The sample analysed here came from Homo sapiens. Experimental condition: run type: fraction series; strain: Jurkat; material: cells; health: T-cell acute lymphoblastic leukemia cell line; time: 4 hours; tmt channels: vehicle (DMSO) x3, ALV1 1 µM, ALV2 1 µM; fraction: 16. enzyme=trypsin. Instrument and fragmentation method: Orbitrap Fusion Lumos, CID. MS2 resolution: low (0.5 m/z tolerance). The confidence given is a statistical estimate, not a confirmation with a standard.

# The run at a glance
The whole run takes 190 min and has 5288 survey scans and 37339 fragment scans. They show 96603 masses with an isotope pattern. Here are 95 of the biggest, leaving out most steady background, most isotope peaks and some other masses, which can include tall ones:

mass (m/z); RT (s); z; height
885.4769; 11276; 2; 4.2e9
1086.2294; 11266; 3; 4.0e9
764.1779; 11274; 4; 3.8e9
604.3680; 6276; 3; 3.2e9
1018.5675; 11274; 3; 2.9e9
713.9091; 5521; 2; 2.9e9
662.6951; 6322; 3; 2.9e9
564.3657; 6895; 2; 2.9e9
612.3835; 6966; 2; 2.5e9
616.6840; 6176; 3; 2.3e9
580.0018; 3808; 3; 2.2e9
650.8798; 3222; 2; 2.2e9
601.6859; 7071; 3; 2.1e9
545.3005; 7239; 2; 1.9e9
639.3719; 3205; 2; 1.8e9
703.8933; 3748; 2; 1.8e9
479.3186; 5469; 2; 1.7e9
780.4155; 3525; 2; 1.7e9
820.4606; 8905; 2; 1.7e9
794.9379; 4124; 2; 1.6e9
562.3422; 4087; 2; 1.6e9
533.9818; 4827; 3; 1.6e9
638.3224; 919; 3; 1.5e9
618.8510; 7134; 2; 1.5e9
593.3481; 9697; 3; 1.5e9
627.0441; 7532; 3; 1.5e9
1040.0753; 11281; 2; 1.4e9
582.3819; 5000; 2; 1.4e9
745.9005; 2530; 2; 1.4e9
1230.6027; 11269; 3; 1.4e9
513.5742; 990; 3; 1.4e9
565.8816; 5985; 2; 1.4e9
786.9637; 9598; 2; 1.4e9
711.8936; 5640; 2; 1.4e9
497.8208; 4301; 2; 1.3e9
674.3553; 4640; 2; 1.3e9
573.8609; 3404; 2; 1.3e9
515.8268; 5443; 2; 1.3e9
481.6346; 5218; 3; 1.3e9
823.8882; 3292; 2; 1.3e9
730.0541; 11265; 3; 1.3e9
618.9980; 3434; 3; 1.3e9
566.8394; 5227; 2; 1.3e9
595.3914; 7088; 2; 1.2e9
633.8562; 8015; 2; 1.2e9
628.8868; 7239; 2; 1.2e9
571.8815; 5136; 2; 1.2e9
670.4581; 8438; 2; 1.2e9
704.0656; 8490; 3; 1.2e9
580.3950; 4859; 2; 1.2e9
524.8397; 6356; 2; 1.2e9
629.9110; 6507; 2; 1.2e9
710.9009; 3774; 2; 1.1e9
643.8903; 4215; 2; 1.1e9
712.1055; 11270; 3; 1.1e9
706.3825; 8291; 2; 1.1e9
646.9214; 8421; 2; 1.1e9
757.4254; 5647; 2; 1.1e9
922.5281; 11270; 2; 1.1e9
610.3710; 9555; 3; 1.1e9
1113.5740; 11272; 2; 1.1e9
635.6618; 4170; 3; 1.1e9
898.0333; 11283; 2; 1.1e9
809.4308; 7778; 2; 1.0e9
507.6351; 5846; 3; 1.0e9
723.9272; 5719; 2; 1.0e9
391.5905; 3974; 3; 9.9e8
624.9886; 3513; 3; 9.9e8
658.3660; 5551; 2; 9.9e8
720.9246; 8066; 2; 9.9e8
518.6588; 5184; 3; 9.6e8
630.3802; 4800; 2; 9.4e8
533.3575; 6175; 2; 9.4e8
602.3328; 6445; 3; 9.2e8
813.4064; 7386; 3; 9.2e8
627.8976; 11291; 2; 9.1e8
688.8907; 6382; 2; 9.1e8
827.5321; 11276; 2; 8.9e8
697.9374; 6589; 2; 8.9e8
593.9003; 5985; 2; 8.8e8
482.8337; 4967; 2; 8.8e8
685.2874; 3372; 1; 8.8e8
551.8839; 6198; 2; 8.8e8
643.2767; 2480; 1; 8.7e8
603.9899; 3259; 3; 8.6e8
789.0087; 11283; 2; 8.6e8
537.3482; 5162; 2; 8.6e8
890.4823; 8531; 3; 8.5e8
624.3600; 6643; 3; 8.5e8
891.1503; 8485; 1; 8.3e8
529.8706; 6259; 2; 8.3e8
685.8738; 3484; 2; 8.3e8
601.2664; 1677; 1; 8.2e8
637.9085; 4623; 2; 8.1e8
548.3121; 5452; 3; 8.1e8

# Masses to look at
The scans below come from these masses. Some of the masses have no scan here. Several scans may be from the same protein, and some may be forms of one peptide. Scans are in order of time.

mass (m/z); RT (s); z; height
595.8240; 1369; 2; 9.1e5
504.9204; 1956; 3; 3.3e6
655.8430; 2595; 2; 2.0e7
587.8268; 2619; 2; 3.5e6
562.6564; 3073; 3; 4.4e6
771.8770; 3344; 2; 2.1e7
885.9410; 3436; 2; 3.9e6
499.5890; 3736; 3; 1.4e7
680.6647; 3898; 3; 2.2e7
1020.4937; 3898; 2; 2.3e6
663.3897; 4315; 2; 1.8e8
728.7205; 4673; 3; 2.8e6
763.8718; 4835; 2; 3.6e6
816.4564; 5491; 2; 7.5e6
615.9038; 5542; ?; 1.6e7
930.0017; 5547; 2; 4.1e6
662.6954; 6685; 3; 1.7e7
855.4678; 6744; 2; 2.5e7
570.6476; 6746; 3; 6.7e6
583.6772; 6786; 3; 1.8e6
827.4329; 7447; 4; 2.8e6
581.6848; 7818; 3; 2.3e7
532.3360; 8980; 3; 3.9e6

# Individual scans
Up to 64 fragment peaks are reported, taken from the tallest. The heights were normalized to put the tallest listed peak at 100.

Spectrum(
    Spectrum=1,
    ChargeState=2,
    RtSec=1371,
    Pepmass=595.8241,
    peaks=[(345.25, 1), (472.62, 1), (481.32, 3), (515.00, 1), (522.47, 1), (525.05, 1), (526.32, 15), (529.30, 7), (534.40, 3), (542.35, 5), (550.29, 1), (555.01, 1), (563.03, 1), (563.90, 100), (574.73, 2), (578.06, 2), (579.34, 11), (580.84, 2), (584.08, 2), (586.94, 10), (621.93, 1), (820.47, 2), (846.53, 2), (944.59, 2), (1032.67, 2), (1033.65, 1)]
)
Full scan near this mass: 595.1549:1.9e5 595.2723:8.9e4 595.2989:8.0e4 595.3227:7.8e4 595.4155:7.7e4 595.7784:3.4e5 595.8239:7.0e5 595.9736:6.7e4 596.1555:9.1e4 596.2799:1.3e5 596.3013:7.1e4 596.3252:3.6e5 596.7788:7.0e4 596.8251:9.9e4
Proposed sequence: [+229.1629]-DSLM[+15.9949]QPVR
Probability correct: 90%
Also possible: n/a
Source protein: Vacuolar protein sorting-associated protein 4A (VPS4A, Q9UN37)
Peak annotations: 481.32 is y4-H2O, 586.94 is precursor-H2O^2

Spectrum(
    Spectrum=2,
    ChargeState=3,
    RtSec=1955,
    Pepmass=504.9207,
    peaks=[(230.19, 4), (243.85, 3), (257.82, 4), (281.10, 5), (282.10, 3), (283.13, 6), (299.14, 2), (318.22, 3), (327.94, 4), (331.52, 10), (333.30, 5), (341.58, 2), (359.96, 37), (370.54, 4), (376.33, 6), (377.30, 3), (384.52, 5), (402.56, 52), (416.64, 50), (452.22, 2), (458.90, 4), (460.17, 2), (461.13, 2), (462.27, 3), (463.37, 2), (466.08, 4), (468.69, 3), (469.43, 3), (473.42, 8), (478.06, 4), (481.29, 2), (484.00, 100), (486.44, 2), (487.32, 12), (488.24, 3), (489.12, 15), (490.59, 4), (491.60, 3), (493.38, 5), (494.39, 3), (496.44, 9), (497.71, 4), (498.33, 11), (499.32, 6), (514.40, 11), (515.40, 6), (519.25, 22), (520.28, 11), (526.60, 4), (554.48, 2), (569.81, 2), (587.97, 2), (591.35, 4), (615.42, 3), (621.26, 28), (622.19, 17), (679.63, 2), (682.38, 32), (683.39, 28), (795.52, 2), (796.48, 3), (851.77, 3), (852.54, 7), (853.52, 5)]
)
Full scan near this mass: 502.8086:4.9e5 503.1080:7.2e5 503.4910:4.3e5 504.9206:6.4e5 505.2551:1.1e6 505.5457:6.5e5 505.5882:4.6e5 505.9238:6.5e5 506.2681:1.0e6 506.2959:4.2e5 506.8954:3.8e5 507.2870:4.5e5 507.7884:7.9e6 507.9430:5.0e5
Proposed sequence: [+229.1629]-FHM[+15.9949]GLYGETGR
Probability correct: 99%
Also possible: n/a
Source protein: Testis-expressed protein 264 (TEX264, Q9Y6I9)
Peak annotations: 462.27 is y4, 519.25 is y5, 682.38 is y6, 795.52 is y7, 852.54 is y8, 514.40 is b2, 331.52 is b3^2, 359.96 is b4^2, 416.64 is b5^2, 496.44 is b2-H2O, 489.12 is b6-H2O^2, 486.44 is a2

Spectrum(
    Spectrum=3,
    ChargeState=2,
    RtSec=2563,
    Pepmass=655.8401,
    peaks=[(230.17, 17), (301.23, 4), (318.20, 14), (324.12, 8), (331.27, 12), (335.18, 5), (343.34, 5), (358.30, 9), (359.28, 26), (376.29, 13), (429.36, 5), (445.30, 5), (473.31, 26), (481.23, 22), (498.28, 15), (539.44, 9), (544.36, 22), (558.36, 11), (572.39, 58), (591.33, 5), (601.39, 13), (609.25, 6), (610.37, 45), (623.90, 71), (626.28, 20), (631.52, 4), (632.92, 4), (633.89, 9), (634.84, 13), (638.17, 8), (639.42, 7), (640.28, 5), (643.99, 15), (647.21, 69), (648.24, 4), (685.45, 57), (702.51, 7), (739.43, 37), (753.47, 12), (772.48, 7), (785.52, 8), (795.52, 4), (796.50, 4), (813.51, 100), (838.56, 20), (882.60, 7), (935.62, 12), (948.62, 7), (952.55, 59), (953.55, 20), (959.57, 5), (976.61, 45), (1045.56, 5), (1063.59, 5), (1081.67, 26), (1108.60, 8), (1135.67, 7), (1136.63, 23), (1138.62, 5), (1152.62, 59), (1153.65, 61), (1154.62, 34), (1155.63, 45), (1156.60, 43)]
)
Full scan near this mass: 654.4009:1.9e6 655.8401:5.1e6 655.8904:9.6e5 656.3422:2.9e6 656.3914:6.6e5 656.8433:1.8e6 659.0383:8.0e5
Proposed sequence: [+229.1629]-ENVLQYC[+57.0215]R
Probability correct: 99%
Also possible: n/a
Source protein: Proliferation marker protein Ki-67 (MKI67, P46013)
Peak annotations: 335.18 is y2, 498.28 is y3, 626.28 is y4, 739.43 is y5, 838.56 is y6, 952.55 is y7, 359.28 is b1, 473.31 is b2, 572.39 is b3, 685.45 is b4, 813.51 is b5, 976.61 is b6, 1136.63 is b7, 318.20 is y2-NH3, 481.23 is y3-NH3, 609.25 is y4-NH3, 795.52 is b5-H2O, 796.50 is b5-NH3, 959.57 is b6-NH3, 331.27 is a1, 445.30 is a2, 544.36 is a3, 785.52 is a5, 948.62 is a6, 1108.60 is a7, 647.21 is precursor-H2O^2, 953.55 is y7+i

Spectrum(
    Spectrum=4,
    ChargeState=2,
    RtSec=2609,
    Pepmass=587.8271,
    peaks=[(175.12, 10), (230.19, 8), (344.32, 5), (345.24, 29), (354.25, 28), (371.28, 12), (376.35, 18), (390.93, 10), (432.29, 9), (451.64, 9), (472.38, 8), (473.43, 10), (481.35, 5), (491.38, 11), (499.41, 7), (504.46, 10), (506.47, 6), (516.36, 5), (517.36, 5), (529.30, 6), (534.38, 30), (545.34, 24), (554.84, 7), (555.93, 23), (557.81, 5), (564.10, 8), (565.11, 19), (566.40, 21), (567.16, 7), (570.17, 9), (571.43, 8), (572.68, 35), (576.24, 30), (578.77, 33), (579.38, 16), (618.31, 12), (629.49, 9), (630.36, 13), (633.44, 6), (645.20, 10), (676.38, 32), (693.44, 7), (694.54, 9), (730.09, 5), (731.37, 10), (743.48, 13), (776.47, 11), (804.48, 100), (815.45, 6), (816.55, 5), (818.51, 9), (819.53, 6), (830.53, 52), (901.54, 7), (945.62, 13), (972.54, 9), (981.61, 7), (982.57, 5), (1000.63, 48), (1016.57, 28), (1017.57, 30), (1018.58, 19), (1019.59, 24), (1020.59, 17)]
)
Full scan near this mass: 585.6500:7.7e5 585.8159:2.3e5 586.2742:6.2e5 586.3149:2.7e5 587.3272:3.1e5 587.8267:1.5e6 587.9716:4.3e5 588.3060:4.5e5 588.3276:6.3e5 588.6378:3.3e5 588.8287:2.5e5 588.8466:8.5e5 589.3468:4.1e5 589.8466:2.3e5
Proposed sequence: [+229.1629]-DSLMQPVR
Probability correct: 99%
Also possible: n/a
Source protein: Vacuolar protein sorting-associated protein 4A (VPS4A, Q9UN37)
Peak annotations: 175.12 is y1, 371.28 is y3, 499.41 is y4, 630.36 is y5, 743.48 is y6, 830.53 is y7, 345.24 is b1, 432.29 is b2, 545.34 is b3, 676.38 is b4, 804.48 is b5, 901.54 is b6, 1000.63 is b7, 354.25 is y3-NH3, 481.35 is y4-H2O, 517.36 is a3, 776.47 is a5, 972.54 is a7, 578.77 is precursor-H2O^2

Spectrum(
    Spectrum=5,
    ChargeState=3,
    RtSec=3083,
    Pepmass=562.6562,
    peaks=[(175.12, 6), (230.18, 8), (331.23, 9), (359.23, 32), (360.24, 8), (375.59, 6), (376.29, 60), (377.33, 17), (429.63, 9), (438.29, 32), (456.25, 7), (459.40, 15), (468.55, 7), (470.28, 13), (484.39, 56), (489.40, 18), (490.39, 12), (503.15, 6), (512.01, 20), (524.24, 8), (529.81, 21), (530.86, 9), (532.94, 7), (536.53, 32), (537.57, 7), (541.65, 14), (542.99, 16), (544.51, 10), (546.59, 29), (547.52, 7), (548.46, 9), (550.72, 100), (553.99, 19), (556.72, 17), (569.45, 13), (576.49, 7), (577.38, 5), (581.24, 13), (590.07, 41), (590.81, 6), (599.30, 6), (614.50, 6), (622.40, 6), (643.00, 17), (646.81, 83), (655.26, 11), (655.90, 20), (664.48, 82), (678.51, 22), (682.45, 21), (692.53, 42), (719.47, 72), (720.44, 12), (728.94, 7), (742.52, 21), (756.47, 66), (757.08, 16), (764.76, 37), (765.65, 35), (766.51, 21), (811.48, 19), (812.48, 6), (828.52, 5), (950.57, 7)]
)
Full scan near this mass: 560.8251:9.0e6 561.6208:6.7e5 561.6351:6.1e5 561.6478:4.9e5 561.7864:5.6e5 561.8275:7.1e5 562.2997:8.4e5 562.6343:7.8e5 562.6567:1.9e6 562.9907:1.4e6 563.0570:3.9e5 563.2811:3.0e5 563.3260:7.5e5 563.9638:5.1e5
Proposed sequence: [+229.1629]-EPILERPYGVQR
Probability correct: 99%
Also possible: n/a
Source protein: Cytosolic carboxypeptidase 1 (AGTPBP1, Q9UPW5)
Peak annotations: 175.12 is y1, 459.40 is y4, 230.18 is y4^2, 622.40 is y5, 719.47 is y6, 438.29 is y7^2, 664.48 is y11^2, 359.23 is b1, 456.25 is b2, 569.45 is b3, 682.45 is b4, 811.48 is b5, 484.39 is b6^2, 532.94 is b7^2, 614.50 is b8^2, 643.00 is b9^2, 692.53 is b10^2, 756.47 is b11^2, 950.57 is b6-NH3, 331.23 is a1, 556.72 is precursor-H2O^3, 720.44 is y6+i, 812.48 is b5+i

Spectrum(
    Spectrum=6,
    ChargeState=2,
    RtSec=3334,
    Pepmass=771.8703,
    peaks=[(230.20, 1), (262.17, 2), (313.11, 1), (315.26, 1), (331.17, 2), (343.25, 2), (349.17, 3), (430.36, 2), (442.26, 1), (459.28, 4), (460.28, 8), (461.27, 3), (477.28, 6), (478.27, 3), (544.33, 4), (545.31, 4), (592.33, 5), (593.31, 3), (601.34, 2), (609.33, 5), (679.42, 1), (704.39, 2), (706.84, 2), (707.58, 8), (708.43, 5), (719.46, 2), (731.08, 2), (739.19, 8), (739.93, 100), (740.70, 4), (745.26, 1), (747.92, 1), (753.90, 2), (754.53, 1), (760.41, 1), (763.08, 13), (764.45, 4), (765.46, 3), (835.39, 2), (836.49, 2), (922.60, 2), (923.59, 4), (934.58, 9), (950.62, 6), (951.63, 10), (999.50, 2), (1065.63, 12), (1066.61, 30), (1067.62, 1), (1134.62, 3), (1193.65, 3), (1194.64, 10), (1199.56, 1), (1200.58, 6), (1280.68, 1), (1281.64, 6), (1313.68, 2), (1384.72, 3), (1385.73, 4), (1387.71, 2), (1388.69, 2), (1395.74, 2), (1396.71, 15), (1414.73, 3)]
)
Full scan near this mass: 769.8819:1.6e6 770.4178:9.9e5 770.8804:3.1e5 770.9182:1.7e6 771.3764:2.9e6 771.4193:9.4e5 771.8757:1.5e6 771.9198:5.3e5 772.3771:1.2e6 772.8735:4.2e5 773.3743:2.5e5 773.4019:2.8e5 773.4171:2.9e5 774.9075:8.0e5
Proposed sequence: [+229.1629]-EIEAFDAESM[+15.9949]R
Probability correct: 50%
Also possible: n/a
Source protein: Isoform 2 of Serine/threonine-protein kinase TAO2 (TAOK2, Q9UL54-2), if the peptide is right
Peak annotations: 609.33 is y5, 934.58 is b6, 1134.62 is b8, 592.33 is y5-NH3, 1193.65 is a9, 763.08 is precursor-H2O^2, 593.31 is y5-NH3+i

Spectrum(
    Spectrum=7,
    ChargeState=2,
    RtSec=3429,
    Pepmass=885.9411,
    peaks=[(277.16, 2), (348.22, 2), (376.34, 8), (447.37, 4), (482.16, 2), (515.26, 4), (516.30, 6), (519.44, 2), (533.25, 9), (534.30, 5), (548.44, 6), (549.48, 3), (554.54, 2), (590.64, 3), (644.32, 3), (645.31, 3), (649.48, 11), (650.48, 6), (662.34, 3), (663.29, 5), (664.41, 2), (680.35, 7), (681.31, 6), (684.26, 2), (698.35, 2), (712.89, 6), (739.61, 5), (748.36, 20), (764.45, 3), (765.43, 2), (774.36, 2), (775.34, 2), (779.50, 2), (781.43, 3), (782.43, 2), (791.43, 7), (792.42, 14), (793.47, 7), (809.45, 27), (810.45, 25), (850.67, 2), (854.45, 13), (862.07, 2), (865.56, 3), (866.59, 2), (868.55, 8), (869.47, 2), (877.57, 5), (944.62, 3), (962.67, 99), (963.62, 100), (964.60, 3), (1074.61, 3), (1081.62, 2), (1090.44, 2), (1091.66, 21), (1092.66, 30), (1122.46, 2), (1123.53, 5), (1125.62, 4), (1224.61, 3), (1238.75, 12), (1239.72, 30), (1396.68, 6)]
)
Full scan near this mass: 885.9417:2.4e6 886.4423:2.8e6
Proposed sequence: FEAGQFEPSETTAK[+229.1629]
Probability correct: 99%
Also possible: n/a
Source protein: Cytochrome c oxidase assembly factor 6 homolog (COA6, Q5JTJ3)
Peak annotations: 376.34 is y1, 447.37 is y2, 548.44 is y3, 649.48 is y4, 865.56 is y6, 962.67 is y7, 1091.66 is y8, 1238.75 is y9, 748.36 is y12^2, 277.16 is b2, 348.22 is b3, 533.25 is b5, 680.35 is b6, 809.45 is b7, 1122.46 is b10, 944.62 is y7-H2O, 1074.61 is y8-NH3, 515.26 is b5-H2O, 516.30 is b5-NH3, 662.34 is b6-H2O, 663.29 is b6-NH3, 791.43 is b7-H2O, 792.42 is b7-NH3, 781.43 is a7, 664.41 is b6-NH3+i, 793.47 is b7-NH3+i, 866.59 is y6+i

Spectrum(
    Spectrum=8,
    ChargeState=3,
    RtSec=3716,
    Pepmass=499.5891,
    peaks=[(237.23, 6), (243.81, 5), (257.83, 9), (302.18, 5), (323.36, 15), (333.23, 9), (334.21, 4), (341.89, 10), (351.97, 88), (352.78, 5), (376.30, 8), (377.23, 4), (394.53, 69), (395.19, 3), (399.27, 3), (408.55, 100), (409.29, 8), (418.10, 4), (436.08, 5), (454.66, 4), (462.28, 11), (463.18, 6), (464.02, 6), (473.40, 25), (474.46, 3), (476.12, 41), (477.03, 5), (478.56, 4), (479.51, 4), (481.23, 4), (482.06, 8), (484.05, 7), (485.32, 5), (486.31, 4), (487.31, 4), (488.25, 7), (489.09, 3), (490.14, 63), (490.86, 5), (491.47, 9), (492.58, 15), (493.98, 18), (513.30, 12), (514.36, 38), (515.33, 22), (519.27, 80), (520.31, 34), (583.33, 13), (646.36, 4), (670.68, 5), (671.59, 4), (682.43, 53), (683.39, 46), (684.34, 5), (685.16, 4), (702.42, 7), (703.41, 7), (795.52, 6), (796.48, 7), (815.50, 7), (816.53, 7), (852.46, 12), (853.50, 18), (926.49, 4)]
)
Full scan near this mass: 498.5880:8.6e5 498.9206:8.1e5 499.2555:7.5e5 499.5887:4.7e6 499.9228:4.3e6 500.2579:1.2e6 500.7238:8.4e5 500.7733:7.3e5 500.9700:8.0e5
Relative to scan 2, the neutral mass is about 15.99 Da lighter. Shared peaks include that scan's b2, y4, y5, y6, y7 and y8. Shifted by that mass, divided by the ion's charge: scan 2's b3^2 to 323.36, b4^2 to 351.97, b5^2 to 408.55.
Proposed sequence: [+229.1629]-FHMGLYGETGR
Probability correct: 99%
Also possible: n/a
Source protein: Testis-expressed protein 264 (TEX264, Q9Y6I9)
Peak annotations: 333.23 is y3, 462.28 is y4, 519.27 is y5, 682.43 is y6, 341.89 is y6^2, 795.52 is y7, 852.46 is y8, 492.58 is y9^2, 514.36 is b2, 257.83 is b2^2, 323.36 is b3^2, 702.42 is b4, 351.97 is b4^2, 815.50 is b5, 408.55 is b5^2, 490.14 is b6^2, 493.98 is precursor-H2O^3, 520.31 is y5+i

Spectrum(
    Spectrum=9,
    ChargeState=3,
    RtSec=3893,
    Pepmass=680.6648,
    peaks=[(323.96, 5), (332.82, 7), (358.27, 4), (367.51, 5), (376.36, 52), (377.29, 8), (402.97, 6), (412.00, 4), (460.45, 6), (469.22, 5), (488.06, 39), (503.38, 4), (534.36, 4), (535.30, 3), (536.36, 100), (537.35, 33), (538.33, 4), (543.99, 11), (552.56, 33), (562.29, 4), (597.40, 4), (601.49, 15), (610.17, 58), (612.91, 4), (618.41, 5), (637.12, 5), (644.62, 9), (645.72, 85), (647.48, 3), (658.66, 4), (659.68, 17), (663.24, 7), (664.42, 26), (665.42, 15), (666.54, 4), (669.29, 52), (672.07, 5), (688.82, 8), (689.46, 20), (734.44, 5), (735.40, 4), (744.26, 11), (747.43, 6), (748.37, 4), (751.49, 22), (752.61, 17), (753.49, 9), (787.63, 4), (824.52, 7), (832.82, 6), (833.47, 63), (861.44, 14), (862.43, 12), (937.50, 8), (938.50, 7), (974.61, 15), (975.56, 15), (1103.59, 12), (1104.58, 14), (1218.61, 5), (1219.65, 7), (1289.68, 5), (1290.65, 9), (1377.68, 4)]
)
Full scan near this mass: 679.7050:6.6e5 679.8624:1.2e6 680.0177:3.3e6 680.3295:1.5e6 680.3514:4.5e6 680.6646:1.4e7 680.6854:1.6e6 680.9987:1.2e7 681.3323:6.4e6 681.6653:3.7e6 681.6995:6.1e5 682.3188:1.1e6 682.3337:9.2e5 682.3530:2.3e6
Proposed sequence: [+229.1629]-C[+57.0215]LDENLEDASQC[+57.0215]K[+229.1629]
Probability correct: 99%
Also possible: n/a
Source protein: Cytochrome c oxidase assembly factor 6 homolog (COA6, Q5JTJ3)
Peak annotations: 376.36 is y1, 536.36 is y2, 664.42 is y3, 332.82 is y3^2, 751.49 is y4, 937.50 is y6, 469.22 is y6^2, 503.38 is b2, 618.41 is b3, 747.43 is b4, 861.44 is b5, 974.61 is b6, 488.06 is b6^2, 1103.59 is b7, 552.56 is b7^2, 1218.61 is b8, 610.17 is b8^2, 1289.68 is b9, 645.72 is b9^2, 688.82 is b10^2, 358.27 is y1-H2O, 734.44 is y4-NH3, 377.29 is y1+i, 537.35 is y2+i, 665.42 is y3+i

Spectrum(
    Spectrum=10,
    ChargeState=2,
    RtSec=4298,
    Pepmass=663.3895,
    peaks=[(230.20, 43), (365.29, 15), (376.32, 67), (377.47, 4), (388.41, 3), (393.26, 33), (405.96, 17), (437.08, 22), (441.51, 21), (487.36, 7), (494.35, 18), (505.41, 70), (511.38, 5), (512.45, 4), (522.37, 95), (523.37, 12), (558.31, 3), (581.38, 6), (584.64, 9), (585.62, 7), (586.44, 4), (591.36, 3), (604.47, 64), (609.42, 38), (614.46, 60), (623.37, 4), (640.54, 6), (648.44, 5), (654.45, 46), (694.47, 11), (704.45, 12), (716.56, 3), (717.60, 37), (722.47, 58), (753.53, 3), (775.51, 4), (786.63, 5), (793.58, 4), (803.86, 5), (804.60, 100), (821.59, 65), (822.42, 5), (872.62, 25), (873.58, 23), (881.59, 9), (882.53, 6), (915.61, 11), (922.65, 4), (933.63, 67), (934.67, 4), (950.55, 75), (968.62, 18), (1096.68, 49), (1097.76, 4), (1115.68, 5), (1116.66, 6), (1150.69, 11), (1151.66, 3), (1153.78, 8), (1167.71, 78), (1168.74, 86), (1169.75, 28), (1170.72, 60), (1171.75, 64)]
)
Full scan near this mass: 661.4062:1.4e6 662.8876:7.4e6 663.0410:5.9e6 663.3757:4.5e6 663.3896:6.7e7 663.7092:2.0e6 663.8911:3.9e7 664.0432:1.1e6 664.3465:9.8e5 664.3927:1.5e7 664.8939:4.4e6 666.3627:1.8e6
Proposed sequence: [+229.1629]-YESLVEK[+229.1629]
Probability correct: 99%
Also possible: n/a
Source protein: Deoxycytidine kinase (DCK, P27707)
Peak annotations: 376.32 is y1, 505.41 is y2, 604.47 is y3, 717.60 is y4, 804.60 is y5, 933.63 is y6, 393.26 is b1, 522.37 is b2, 609.42 is b3, 722.47 is b4, 821.59 is b5, 950.55 is b6, 487.36 is y2-H2O, 786.63 is y5-H2O, 915.61 is y6-H2O, 591.36 is b3-H2O, 704.45 is b4-H2O, 365.29 is a1, 494.35 is a2, 581.38 is a3, 694.47 is a4, 793.58 is a5, 922.65 is a6, 654.45 is precursor-H2O^2, 377.47 is y1+i, 523.37 is b2+i, 822.42 is b5+i, 934.67 is y6+i

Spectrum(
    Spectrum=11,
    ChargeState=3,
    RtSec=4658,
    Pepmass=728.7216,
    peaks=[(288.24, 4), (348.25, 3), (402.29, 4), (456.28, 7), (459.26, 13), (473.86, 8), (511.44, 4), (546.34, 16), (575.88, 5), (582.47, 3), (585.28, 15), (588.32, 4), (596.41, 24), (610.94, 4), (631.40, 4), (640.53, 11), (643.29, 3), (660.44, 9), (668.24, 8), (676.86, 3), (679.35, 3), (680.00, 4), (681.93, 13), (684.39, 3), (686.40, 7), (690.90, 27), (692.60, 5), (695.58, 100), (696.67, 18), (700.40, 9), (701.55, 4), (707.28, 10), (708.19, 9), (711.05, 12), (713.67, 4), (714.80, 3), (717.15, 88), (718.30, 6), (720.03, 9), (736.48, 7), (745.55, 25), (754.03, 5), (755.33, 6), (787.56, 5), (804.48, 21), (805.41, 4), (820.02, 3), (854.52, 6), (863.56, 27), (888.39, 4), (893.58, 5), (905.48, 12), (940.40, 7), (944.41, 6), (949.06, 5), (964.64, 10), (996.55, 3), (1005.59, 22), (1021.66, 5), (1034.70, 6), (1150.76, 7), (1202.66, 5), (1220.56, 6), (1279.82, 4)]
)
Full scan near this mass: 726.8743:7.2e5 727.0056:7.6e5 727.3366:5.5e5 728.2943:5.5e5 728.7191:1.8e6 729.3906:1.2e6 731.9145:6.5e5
Proposed sequence: [+229.1629]-GPIVVPTAGEETSGNSGNLR
Probability correct: 99%
Also possible: n/a
Source protein: Cytosolic carboxypeptidase 1 (AGTPBP1, Q9UPW5)
Peak annotations: 288.24 is y2, 402.29 is y3, 459.26 is y4, 546.34 is y5, 660.44 is y6, 717.15 is y7, 804.48 is y8, 905.48 is y9, 582.47 is y11^2, 1220.56 is y12, 610.94 is y12^2, 745.55 is y15^2, 596.41 is b4, 695.58 is b5, 893.58 is b7, 964.64 is b8, 1021.66 is b9, 1150.76 is b10, 575.88 is b10^2, 1279.82 is b11, 640.53 is b11^2, 690.90 is b12^2, 820.02 is b15^2, 863.56 is b16^2, 949.06 is b18^2, 1005.59 is b19^2, 700.40 is y7-NH3, 631.40 is b11-H2O^2, 681.93 is b12-H2O^2, 754.03 is b14-H2O^2, 854.52 is b16-H2O^2, 996.55 is b19-H2O^2, 696.67 is b5+i, 701.55 is y7-NH3+i, 718.30 is y7+i, 805.41 is y8+i

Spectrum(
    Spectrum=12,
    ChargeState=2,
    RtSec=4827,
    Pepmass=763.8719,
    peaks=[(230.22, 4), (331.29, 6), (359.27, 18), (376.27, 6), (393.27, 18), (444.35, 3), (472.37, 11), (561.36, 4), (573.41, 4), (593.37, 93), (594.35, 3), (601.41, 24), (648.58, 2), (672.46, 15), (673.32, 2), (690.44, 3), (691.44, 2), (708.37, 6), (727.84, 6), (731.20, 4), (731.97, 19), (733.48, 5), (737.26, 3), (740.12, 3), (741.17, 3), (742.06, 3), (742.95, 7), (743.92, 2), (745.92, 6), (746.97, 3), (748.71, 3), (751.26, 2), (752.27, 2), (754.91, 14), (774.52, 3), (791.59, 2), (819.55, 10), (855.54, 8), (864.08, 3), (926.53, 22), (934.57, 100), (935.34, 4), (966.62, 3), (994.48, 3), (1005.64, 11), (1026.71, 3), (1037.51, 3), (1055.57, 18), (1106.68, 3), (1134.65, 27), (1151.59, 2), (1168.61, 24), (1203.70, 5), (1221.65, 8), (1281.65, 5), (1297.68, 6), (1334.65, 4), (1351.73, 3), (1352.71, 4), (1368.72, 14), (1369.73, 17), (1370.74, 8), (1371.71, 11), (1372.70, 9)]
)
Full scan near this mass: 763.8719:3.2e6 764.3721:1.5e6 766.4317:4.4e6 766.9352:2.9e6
Proposed sequence: [+229.1629]-EIEAFDAESMR
Probability correct: 99%
Also possible: n/a
Source protein: Isoform 2 of Serine/threonine-protein kinase TAO2 (TAOK2, Q9UL54-2)
Peak annotations: 393.27 is y3, 593.37 is y5, 708.37 is y6, 855.54 is y7, 926.53 is y8, 1055.57 is y9, 1168.61 is y10, 359.27 is b1, 472.37 is b2, 601.41 is b3, 672.46 is b4, 819.55 is b5, 934.57 is b6, 1005.64 is b7, 1134.65 is b8, 1221.65 is b9, 1352.71 is b10, 376.27 is y3-NH3, 690.44 is y6-H2O, 1037.51 is y9-H2O, 1151.59 is y10-NH3, 1203.70 is b9-H2O, 1334.65 is b10-H2O, 331.29 is a1, 444.35 is a2, 573.41 is a3, 791.59 is a5, 1106.68 is a8, 754.91 is precursor-H2O^2, 594.35 is y5+i, 673.32 is b4+i

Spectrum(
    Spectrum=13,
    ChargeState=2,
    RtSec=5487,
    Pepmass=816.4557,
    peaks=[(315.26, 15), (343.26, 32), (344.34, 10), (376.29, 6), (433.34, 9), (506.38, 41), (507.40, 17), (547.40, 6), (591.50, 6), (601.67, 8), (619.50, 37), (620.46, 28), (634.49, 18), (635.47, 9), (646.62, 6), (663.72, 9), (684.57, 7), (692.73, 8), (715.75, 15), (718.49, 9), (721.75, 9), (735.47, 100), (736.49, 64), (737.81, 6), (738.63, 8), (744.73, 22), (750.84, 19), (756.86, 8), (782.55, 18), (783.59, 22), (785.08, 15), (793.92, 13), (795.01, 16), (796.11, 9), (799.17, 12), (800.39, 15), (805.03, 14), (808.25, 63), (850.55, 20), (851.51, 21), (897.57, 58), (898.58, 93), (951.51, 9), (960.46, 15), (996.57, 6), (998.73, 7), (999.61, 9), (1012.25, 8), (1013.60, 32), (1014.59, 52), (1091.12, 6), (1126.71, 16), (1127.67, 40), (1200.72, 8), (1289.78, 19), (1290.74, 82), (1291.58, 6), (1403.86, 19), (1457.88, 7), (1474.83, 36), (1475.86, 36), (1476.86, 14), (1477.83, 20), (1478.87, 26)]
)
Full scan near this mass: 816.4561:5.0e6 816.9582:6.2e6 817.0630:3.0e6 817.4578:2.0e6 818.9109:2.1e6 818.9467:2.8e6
Proposed sequence: [+229.1629]-IYLYDTSNGK[+229.1629]
Probability correct: 99%
Also possible: n/a
Source protein: Tudor and KH domain-containing protein (TDRKH, Q9Y2W6)
Peak annotations: 376.29 is y1, 433.34 is y2, 547.40 is y3, 634.49 is y4, 735.47 is y5, 850.55 is y6, 1013.60 is y7, 1126.71 is y8, 1289.78 is y9, 343.26 is b1, 506.38 is b2, 619.50 is b3, 782.55 is b4, 897.57 is b5, 998.73 is b6, 718.49 is y5-NH3, 996.57 is y7-NH3, 315.26 is a1, 591.50 is a3, 507.40 is b2+i, 635.47 is y4+i

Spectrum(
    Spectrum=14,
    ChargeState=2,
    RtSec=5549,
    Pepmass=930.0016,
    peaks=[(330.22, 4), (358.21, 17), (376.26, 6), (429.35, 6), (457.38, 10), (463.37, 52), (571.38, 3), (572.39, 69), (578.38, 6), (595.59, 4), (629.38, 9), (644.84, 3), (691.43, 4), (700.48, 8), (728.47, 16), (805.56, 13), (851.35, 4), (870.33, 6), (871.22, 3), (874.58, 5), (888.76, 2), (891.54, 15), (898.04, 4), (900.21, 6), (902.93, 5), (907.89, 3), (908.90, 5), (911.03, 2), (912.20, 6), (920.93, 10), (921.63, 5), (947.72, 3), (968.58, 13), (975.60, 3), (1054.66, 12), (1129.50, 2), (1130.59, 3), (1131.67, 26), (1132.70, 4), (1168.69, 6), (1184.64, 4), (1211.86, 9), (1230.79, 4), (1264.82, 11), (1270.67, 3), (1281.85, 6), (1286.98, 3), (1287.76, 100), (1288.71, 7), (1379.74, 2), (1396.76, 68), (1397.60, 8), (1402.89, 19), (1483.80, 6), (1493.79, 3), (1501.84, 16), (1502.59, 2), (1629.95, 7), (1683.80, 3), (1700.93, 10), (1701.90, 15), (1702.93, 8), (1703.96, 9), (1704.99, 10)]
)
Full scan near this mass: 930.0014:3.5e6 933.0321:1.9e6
Proposed sequence: [+229.1629]-QVDGVYYNLDSK[+229.1629]
Probability correct: 99%
Also possible: n/a
Source protein: Josephin-2 (JOSD2, Q8TAC2)
Peak annotations: 376.26 is y1, 463.37 is y2, 578.38 is y3, 691.43 is y4, 805.56 is y5, 968.58 is y6, 1131.67 is y7, 1230.79 is y8, 1287.76 is y9, 1402.89 is y10, 1501.84 is y11, 358.21 is b1, 457.38 is b2, 572.39 is b3, 629.38 is b4, 728.47 is b5, 891.54 is b6, 1054.66 is b7, 1168.69 is b8, 1281.85 is b9, 1396.76 is b10, 1270.67 is y9-NH3, 874.58 is b6-NH3, 1264.82 is b9-NH3, 1379.74 is b10-NH3, 330.22 is a1, 429.35 is a2, 700.48 is a5, 920.93 is precursor-H2O^2, 1132.70 is y7+i, 1288.71 is y9+i, 1397.60 is b10+i

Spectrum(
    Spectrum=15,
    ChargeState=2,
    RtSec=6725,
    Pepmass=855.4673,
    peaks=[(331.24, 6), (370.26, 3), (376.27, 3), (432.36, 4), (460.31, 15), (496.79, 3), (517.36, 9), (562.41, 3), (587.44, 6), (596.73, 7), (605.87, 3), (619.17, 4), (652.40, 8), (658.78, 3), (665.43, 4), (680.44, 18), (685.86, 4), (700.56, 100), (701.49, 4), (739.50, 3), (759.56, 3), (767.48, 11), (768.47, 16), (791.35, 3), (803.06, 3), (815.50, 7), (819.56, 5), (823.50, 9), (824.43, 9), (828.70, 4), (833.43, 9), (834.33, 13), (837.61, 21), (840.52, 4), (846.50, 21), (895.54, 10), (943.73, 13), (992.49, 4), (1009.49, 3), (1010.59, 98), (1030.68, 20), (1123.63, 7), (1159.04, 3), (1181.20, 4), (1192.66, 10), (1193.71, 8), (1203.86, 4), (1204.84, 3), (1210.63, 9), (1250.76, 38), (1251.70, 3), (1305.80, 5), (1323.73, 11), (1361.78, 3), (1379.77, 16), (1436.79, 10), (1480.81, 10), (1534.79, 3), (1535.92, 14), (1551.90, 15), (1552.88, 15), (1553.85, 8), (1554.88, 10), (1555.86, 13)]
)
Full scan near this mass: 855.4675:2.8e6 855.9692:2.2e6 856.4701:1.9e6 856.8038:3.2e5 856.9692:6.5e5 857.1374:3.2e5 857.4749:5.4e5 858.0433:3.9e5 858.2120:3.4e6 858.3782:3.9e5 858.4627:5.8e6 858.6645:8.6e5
Proposed sequence: [+229.1629]-TEGYSGADISIIVR
Probability correct: 99%
Also possible: n/a
Source protein: Vacuolar protein sorting-associated protein 4A (VPS4A, Q9UN37)
Peak annotations: 587.44 is y5, 700.56 is y6, 815.50 is y7, 943.73 is y9, 1030.68 is y10, 1193.71 is y11, 1250.76 is y12, 1379.77 is y13, 331.24 is b1, 460.31 is b2, 517.36 is b3, 680.44 is b4, 767.48 is b5, 824.43 is b6, 895.54 is b7, 1010.59 is b8, 1123.63 is b9, 1210.63 is b10, 1323.73 is b11, 1436.79 is b12, 1535.92 is b13, 370.26 is y3-NH3, 1361.78 is y13-H2O, 992.49 is b8-H2O, 1192.66 is b10-H2O, 1305.80 is b11-H2O, 432.36 is a2, 652.40 is a4, 739.50 is a5, 846.50 is precursor-H2O^2, 701.49 is y6+i, 1251.70 is y12+i

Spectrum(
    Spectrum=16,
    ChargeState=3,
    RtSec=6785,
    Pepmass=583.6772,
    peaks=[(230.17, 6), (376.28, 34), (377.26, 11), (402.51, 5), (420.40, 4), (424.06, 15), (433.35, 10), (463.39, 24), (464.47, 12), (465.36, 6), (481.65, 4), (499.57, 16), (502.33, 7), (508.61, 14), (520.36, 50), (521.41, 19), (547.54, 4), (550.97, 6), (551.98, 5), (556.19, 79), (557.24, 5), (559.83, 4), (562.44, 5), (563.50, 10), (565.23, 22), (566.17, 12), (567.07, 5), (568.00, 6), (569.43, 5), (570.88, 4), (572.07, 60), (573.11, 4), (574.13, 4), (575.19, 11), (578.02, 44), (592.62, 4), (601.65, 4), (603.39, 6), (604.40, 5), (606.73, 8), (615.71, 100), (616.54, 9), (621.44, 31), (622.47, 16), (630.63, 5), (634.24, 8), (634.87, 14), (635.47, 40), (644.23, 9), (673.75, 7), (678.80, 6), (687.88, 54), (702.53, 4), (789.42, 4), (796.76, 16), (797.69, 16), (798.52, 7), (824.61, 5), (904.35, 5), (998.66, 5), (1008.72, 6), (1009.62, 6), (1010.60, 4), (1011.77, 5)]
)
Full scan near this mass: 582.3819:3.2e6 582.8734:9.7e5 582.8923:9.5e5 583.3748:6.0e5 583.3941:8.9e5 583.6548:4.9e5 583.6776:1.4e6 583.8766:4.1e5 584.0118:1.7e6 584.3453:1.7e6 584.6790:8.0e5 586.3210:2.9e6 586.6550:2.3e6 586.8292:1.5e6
Proposed sequence: [+229.1629]-QILDSAASLTGSK[+229.1629]
Probability correct: 70%
Also possible: n/a
Source protein: Proliferation marker protein Ki-67 (MKI67, P46013), if the peptide is right
Peak annotations: 376.28 is y1, 463.39 is y2, 520.36 is y3, 621.44 is y4, 508.61 is b8^2, 565.23 is b9^2, 615.71 is b10^2, 644.23 is b11^2, 502.33 is y3-H2O, 603.39 is y4-H2O, 499.57 is b8-H2O^2, 634.87 is b11-H2O^2, 556.19 is b9-H2O^2 or a3, 578.02 is precursor-H2O^3, 377.26 is y1+i, 521.41 is y3+i, 622.47 is y4+i

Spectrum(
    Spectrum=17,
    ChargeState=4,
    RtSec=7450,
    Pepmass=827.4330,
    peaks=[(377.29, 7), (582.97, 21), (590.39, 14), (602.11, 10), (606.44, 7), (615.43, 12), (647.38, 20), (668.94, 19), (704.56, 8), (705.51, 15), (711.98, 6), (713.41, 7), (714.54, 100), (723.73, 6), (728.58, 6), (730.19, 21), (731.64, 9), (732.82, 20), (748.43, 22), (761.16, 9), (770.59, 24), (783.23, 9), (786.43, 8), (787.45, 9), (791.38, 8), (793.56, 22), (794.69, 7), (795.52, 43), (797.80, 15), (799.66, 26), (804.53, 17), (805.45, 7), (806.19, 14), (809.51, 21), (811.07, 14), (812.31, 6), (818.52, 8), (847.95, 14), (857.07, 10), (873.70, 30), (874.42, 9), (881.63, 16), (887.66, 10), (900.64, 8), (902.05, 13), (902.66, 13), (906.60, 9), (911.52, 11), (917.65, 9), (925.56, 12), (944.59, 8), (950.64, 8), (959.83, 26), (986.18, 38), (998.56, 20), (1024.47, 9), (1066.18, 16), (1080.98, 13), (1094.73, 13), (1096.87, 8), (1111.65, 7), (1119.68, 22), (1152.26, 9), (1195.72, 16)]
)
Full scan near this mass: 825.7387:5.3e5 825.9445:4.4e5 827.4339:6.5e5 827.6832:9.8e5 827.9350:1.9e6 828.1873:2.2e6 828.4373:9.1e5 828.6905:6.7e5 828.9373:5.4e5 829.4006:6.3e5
Proposed sequence: [+229.1629]-NYVVVLSDGPALHPAHAPQISYTGPSSSGR
Probability correct: 99%
Also possible: n/a
Source protein: Cytoplasmic protein NCK2 (NCK2, O43639)
Peak annotations: 590.39 is y6, 647.38 is y7, 748.43 is y8, 911.52 is y9, 998.56 is y10, 1111.65 is y11, 668.94 is y13^2, 704.56 is y14^2, 857.07 is y17^2, 925.56 is y18^2, 1066.18 is y21^2, 1094.73 is y22^2, 1152.26 is y23^2, 1195.72 is y24^2, 606.44 is b3, 705.51 is b4, 804.53 is b5, 917.65 is b6, 1119.68 is b8, 950.64 is b16^2, 986.18 is b17^2, 900.64 is b6-NH3, 805.45 is b5+i

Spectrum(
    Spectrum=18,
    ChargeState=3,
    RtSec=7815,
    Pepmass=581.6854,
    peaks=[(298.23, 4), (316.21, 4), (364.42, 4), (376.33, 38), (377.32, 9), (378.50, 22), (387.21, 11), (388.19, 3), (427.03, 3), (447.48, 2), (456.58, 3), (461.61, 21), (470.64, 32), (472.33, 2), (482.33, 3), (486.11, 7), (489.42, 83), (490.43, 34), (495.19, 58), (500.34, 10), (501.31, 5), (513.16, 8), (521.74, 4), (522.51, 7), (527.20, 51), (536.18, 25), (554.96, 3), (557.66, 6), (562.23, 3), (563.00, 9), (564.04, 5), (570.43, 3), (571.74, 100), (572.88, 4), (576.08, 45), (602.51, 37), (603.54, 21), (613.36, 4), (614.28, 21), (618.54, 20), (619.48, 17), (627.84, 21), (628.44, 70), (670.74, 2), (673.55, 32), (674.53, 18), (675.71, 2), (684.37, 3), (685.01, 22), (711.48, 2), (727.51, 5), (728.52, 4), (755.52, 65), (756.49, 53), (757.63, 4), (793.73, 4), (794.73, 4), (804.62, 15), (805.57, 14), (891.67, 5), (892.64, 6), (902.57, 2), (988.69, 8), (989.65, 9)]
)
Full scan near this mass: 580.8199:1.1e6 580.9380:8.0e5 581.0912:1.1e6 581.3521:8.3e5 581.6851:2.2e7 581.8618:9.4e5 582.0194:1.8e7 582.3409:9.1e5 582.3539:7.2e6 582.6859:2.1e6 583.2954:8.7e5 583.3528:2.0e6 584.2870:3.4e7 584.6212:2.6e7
Proposed sequence: [+229.1629]-LFQHPSMAIIK[+229.1629]
Probability correct: 99%
Also possible: n/a
Source protein: DnaJ homolog subfamily C member 13 (DNAJC13, O75165)
Peak annotations: 376.33 is y1, 489.42 is y2, 602.51 is y3, 673.55 is y4, 804.62 is y5, 891.67 is y6, 988.69 is y7, 495.19 is y7^2, 755.52 is b4, 378.50 is b4^2, 427.03 is b5^2, 470.64 is b6^2, 536.18 is b7^2, 571.74 is b8^2, 684.37 is b10^2, 727.51 is a4, 618.54 is b3 or y9-H2O^2, 627.84 is b9^2 or y9^2, 576.08 is precursor-H2O^3, 377.32 is y1+i

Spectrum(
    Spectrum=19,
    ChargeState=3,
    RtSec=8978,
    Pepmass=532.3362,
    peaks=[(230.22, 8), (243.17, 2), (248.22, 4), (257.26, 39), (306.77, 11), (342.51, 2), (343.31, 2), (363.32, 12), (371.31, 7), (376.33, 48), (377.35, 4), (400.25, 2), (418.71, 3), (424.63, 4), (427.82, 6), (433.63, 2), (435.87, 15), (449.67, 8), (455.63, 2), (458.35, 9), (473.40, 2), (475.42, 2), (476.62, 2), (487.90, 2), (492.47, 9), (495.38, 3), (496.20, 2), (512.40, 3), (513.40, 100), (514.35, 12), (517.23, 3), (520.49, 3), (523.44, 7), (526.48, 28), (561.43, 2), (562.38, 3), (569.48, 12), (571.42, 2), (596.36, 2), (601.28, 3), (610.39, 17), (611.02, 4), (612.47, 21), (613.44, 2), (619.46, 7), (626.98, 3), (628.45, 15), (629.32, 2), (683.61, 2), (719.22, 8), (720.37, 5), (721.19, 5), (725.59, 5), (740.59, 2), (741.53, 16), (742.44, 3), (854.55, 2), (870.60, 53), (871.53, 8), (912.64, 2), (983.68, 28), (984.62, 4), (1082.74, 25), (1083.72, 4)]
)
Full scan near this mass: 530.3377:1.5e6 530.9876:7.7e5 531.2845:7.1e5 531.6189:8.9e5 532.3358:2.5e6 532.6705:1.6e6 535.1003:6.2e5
Proposed sequence: [+229.1629]-LDIGLELVHK[+229.1629]
Probability correct: 99%
Also possible: n/a
Source protein: Tudor and KH domain-containing protein (TDRKH, Q9Y2W6)
Peak annotations: 376.33 is y1, 513.40 is y2, 257.26 is y2^2, 612.47 is y3, 306.77 is y3^2, 725.59 is y4, 363.32 is y4^2, 854.55 is y5, 427.82 is y5^2, 569.48 is y8^2, 626.98 is y9^2, 343.31 is b1, 458.35 is b2, 571.42 is b3, 628.45 is b4, 741.53 is b5, 371.31 is b5^2, 870.60 is b6, 435.87 is b6^2, 983.68 is b7, 492.47 is b7^2, 1082.74 is b8, 495.38 is y2-H2O, 610.39 is b9^2 or b4-H2O, 526.48 is precursor-H2O^3, 377.35 is y1+i, 514.35 is y2+i, 613.44 is y3+i, 629.32 is b4+i, 742.44 is b5+i, 871.53 is b6+i, 984.62 is b7+i, 1083.72 is b8+i

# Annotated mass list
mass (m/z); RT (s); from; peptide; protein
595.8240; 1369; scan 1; [+229.1629]-DSLM[+15.9949]QPVR; VPS4A
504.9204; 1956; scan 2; [+229.1629]-FHM[+15.9949]GLYGETGR; TEX264
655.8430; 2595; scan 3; [+229.1629]-ENVLQYC[+57.0215]R; MKI67
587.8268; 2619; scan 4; [+229.1629]-DSLMQPVR; VPS4A
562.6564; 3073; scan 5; [+229.1629]-EPILERPYGVQR; AGTPBP1
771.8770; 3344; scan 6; [+229.1629]-EIEAFDAESM[+15.9949]R (uncertain); TAOK2, if the peptide is right
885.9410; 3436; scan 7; FEAGQFEPSETTAK[+229.1629]; COA6
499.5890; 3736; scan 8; [+229.1629]-FHMGLYGETGR; TEX264
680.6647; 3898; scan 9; [+229.1629]-C[+57.0215]LDENLEDASQC[+57.0215]K[+229.1629]; COA6
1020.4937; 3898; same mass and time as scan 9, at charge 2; [+229.1629]-C[+57.0215]LDENLEDASQC[+57.0215]K[+229.1629]; COA6
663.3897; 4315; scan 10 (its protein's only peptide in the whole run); [+229.1629]-YESLVEK[+229.1629]; DCK (rests on one peptide)
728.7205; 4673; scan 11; [+229.1629]-GPIVVPTAGEETSGNSGNLR; AGTPBP1
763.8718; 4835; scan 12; [+229.1629]-EIEAFDAESMR; TAOK2
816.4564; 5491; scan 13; [+229.1629]-IYLYDTSNGK[+229.1629]; TDRKH
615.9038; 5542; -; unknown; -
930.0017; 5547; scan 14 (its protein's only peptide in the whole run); [+229.1629]-QVDGVYYNLDSK[+229.1629]; JOSD2 (rests on one peptide)
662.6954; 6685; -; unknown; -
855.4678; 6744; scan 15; [+229.1629]-TEGYSGADISIIVR; VPS4A
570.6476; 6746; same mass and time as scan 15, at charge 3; [+229.1629]-TEGYSGADISIIVR; VPS4A
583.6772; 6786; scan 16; [+229.1629]-QILDSAASLTGSK[+229.1629] (uncertain); MKI67, if the peptide is right
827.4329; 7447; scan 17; [+229.1629]-NYVVVLSDGPALHPAHAPQISYTGPSSSGR; NCK2
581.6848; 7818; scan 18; [+229.1629]-LFQHPSMAIIK[+229.1629]; DNAJC13
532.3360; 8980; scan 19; [+229.1629]-LDIGLELVHK[+229.1629]; TDRKH

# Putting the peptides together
- Scans 1, 4 and 15: 2 peptides of Vacuolar protein sorting-associated protein 4A (VPS4A, Q9UN37). These scans cover residues 326-347 of its 437 residues.
- Scans 5 and 11: 2 peptides of Cytosolic carboxypeptidase 1 (AGTPBP1, Q9UPW5). These scans cover residues 454-473 and 661-672 of its 1226 residues.
- Scans 7 and 9: 2 peptides of Cytochrome c oxidase assembly factor 6 homolog (COA6, Q5JTJ3). These scans cover residues 68-80 and 111-124 of its 125 residues.
- Scans 13 and 19: 2 peptides of Tudor and KH domain-containing protein (TDRKH, Q9Y2W6). These scans cover residues 469-478 and 480-489 of its 561 residues.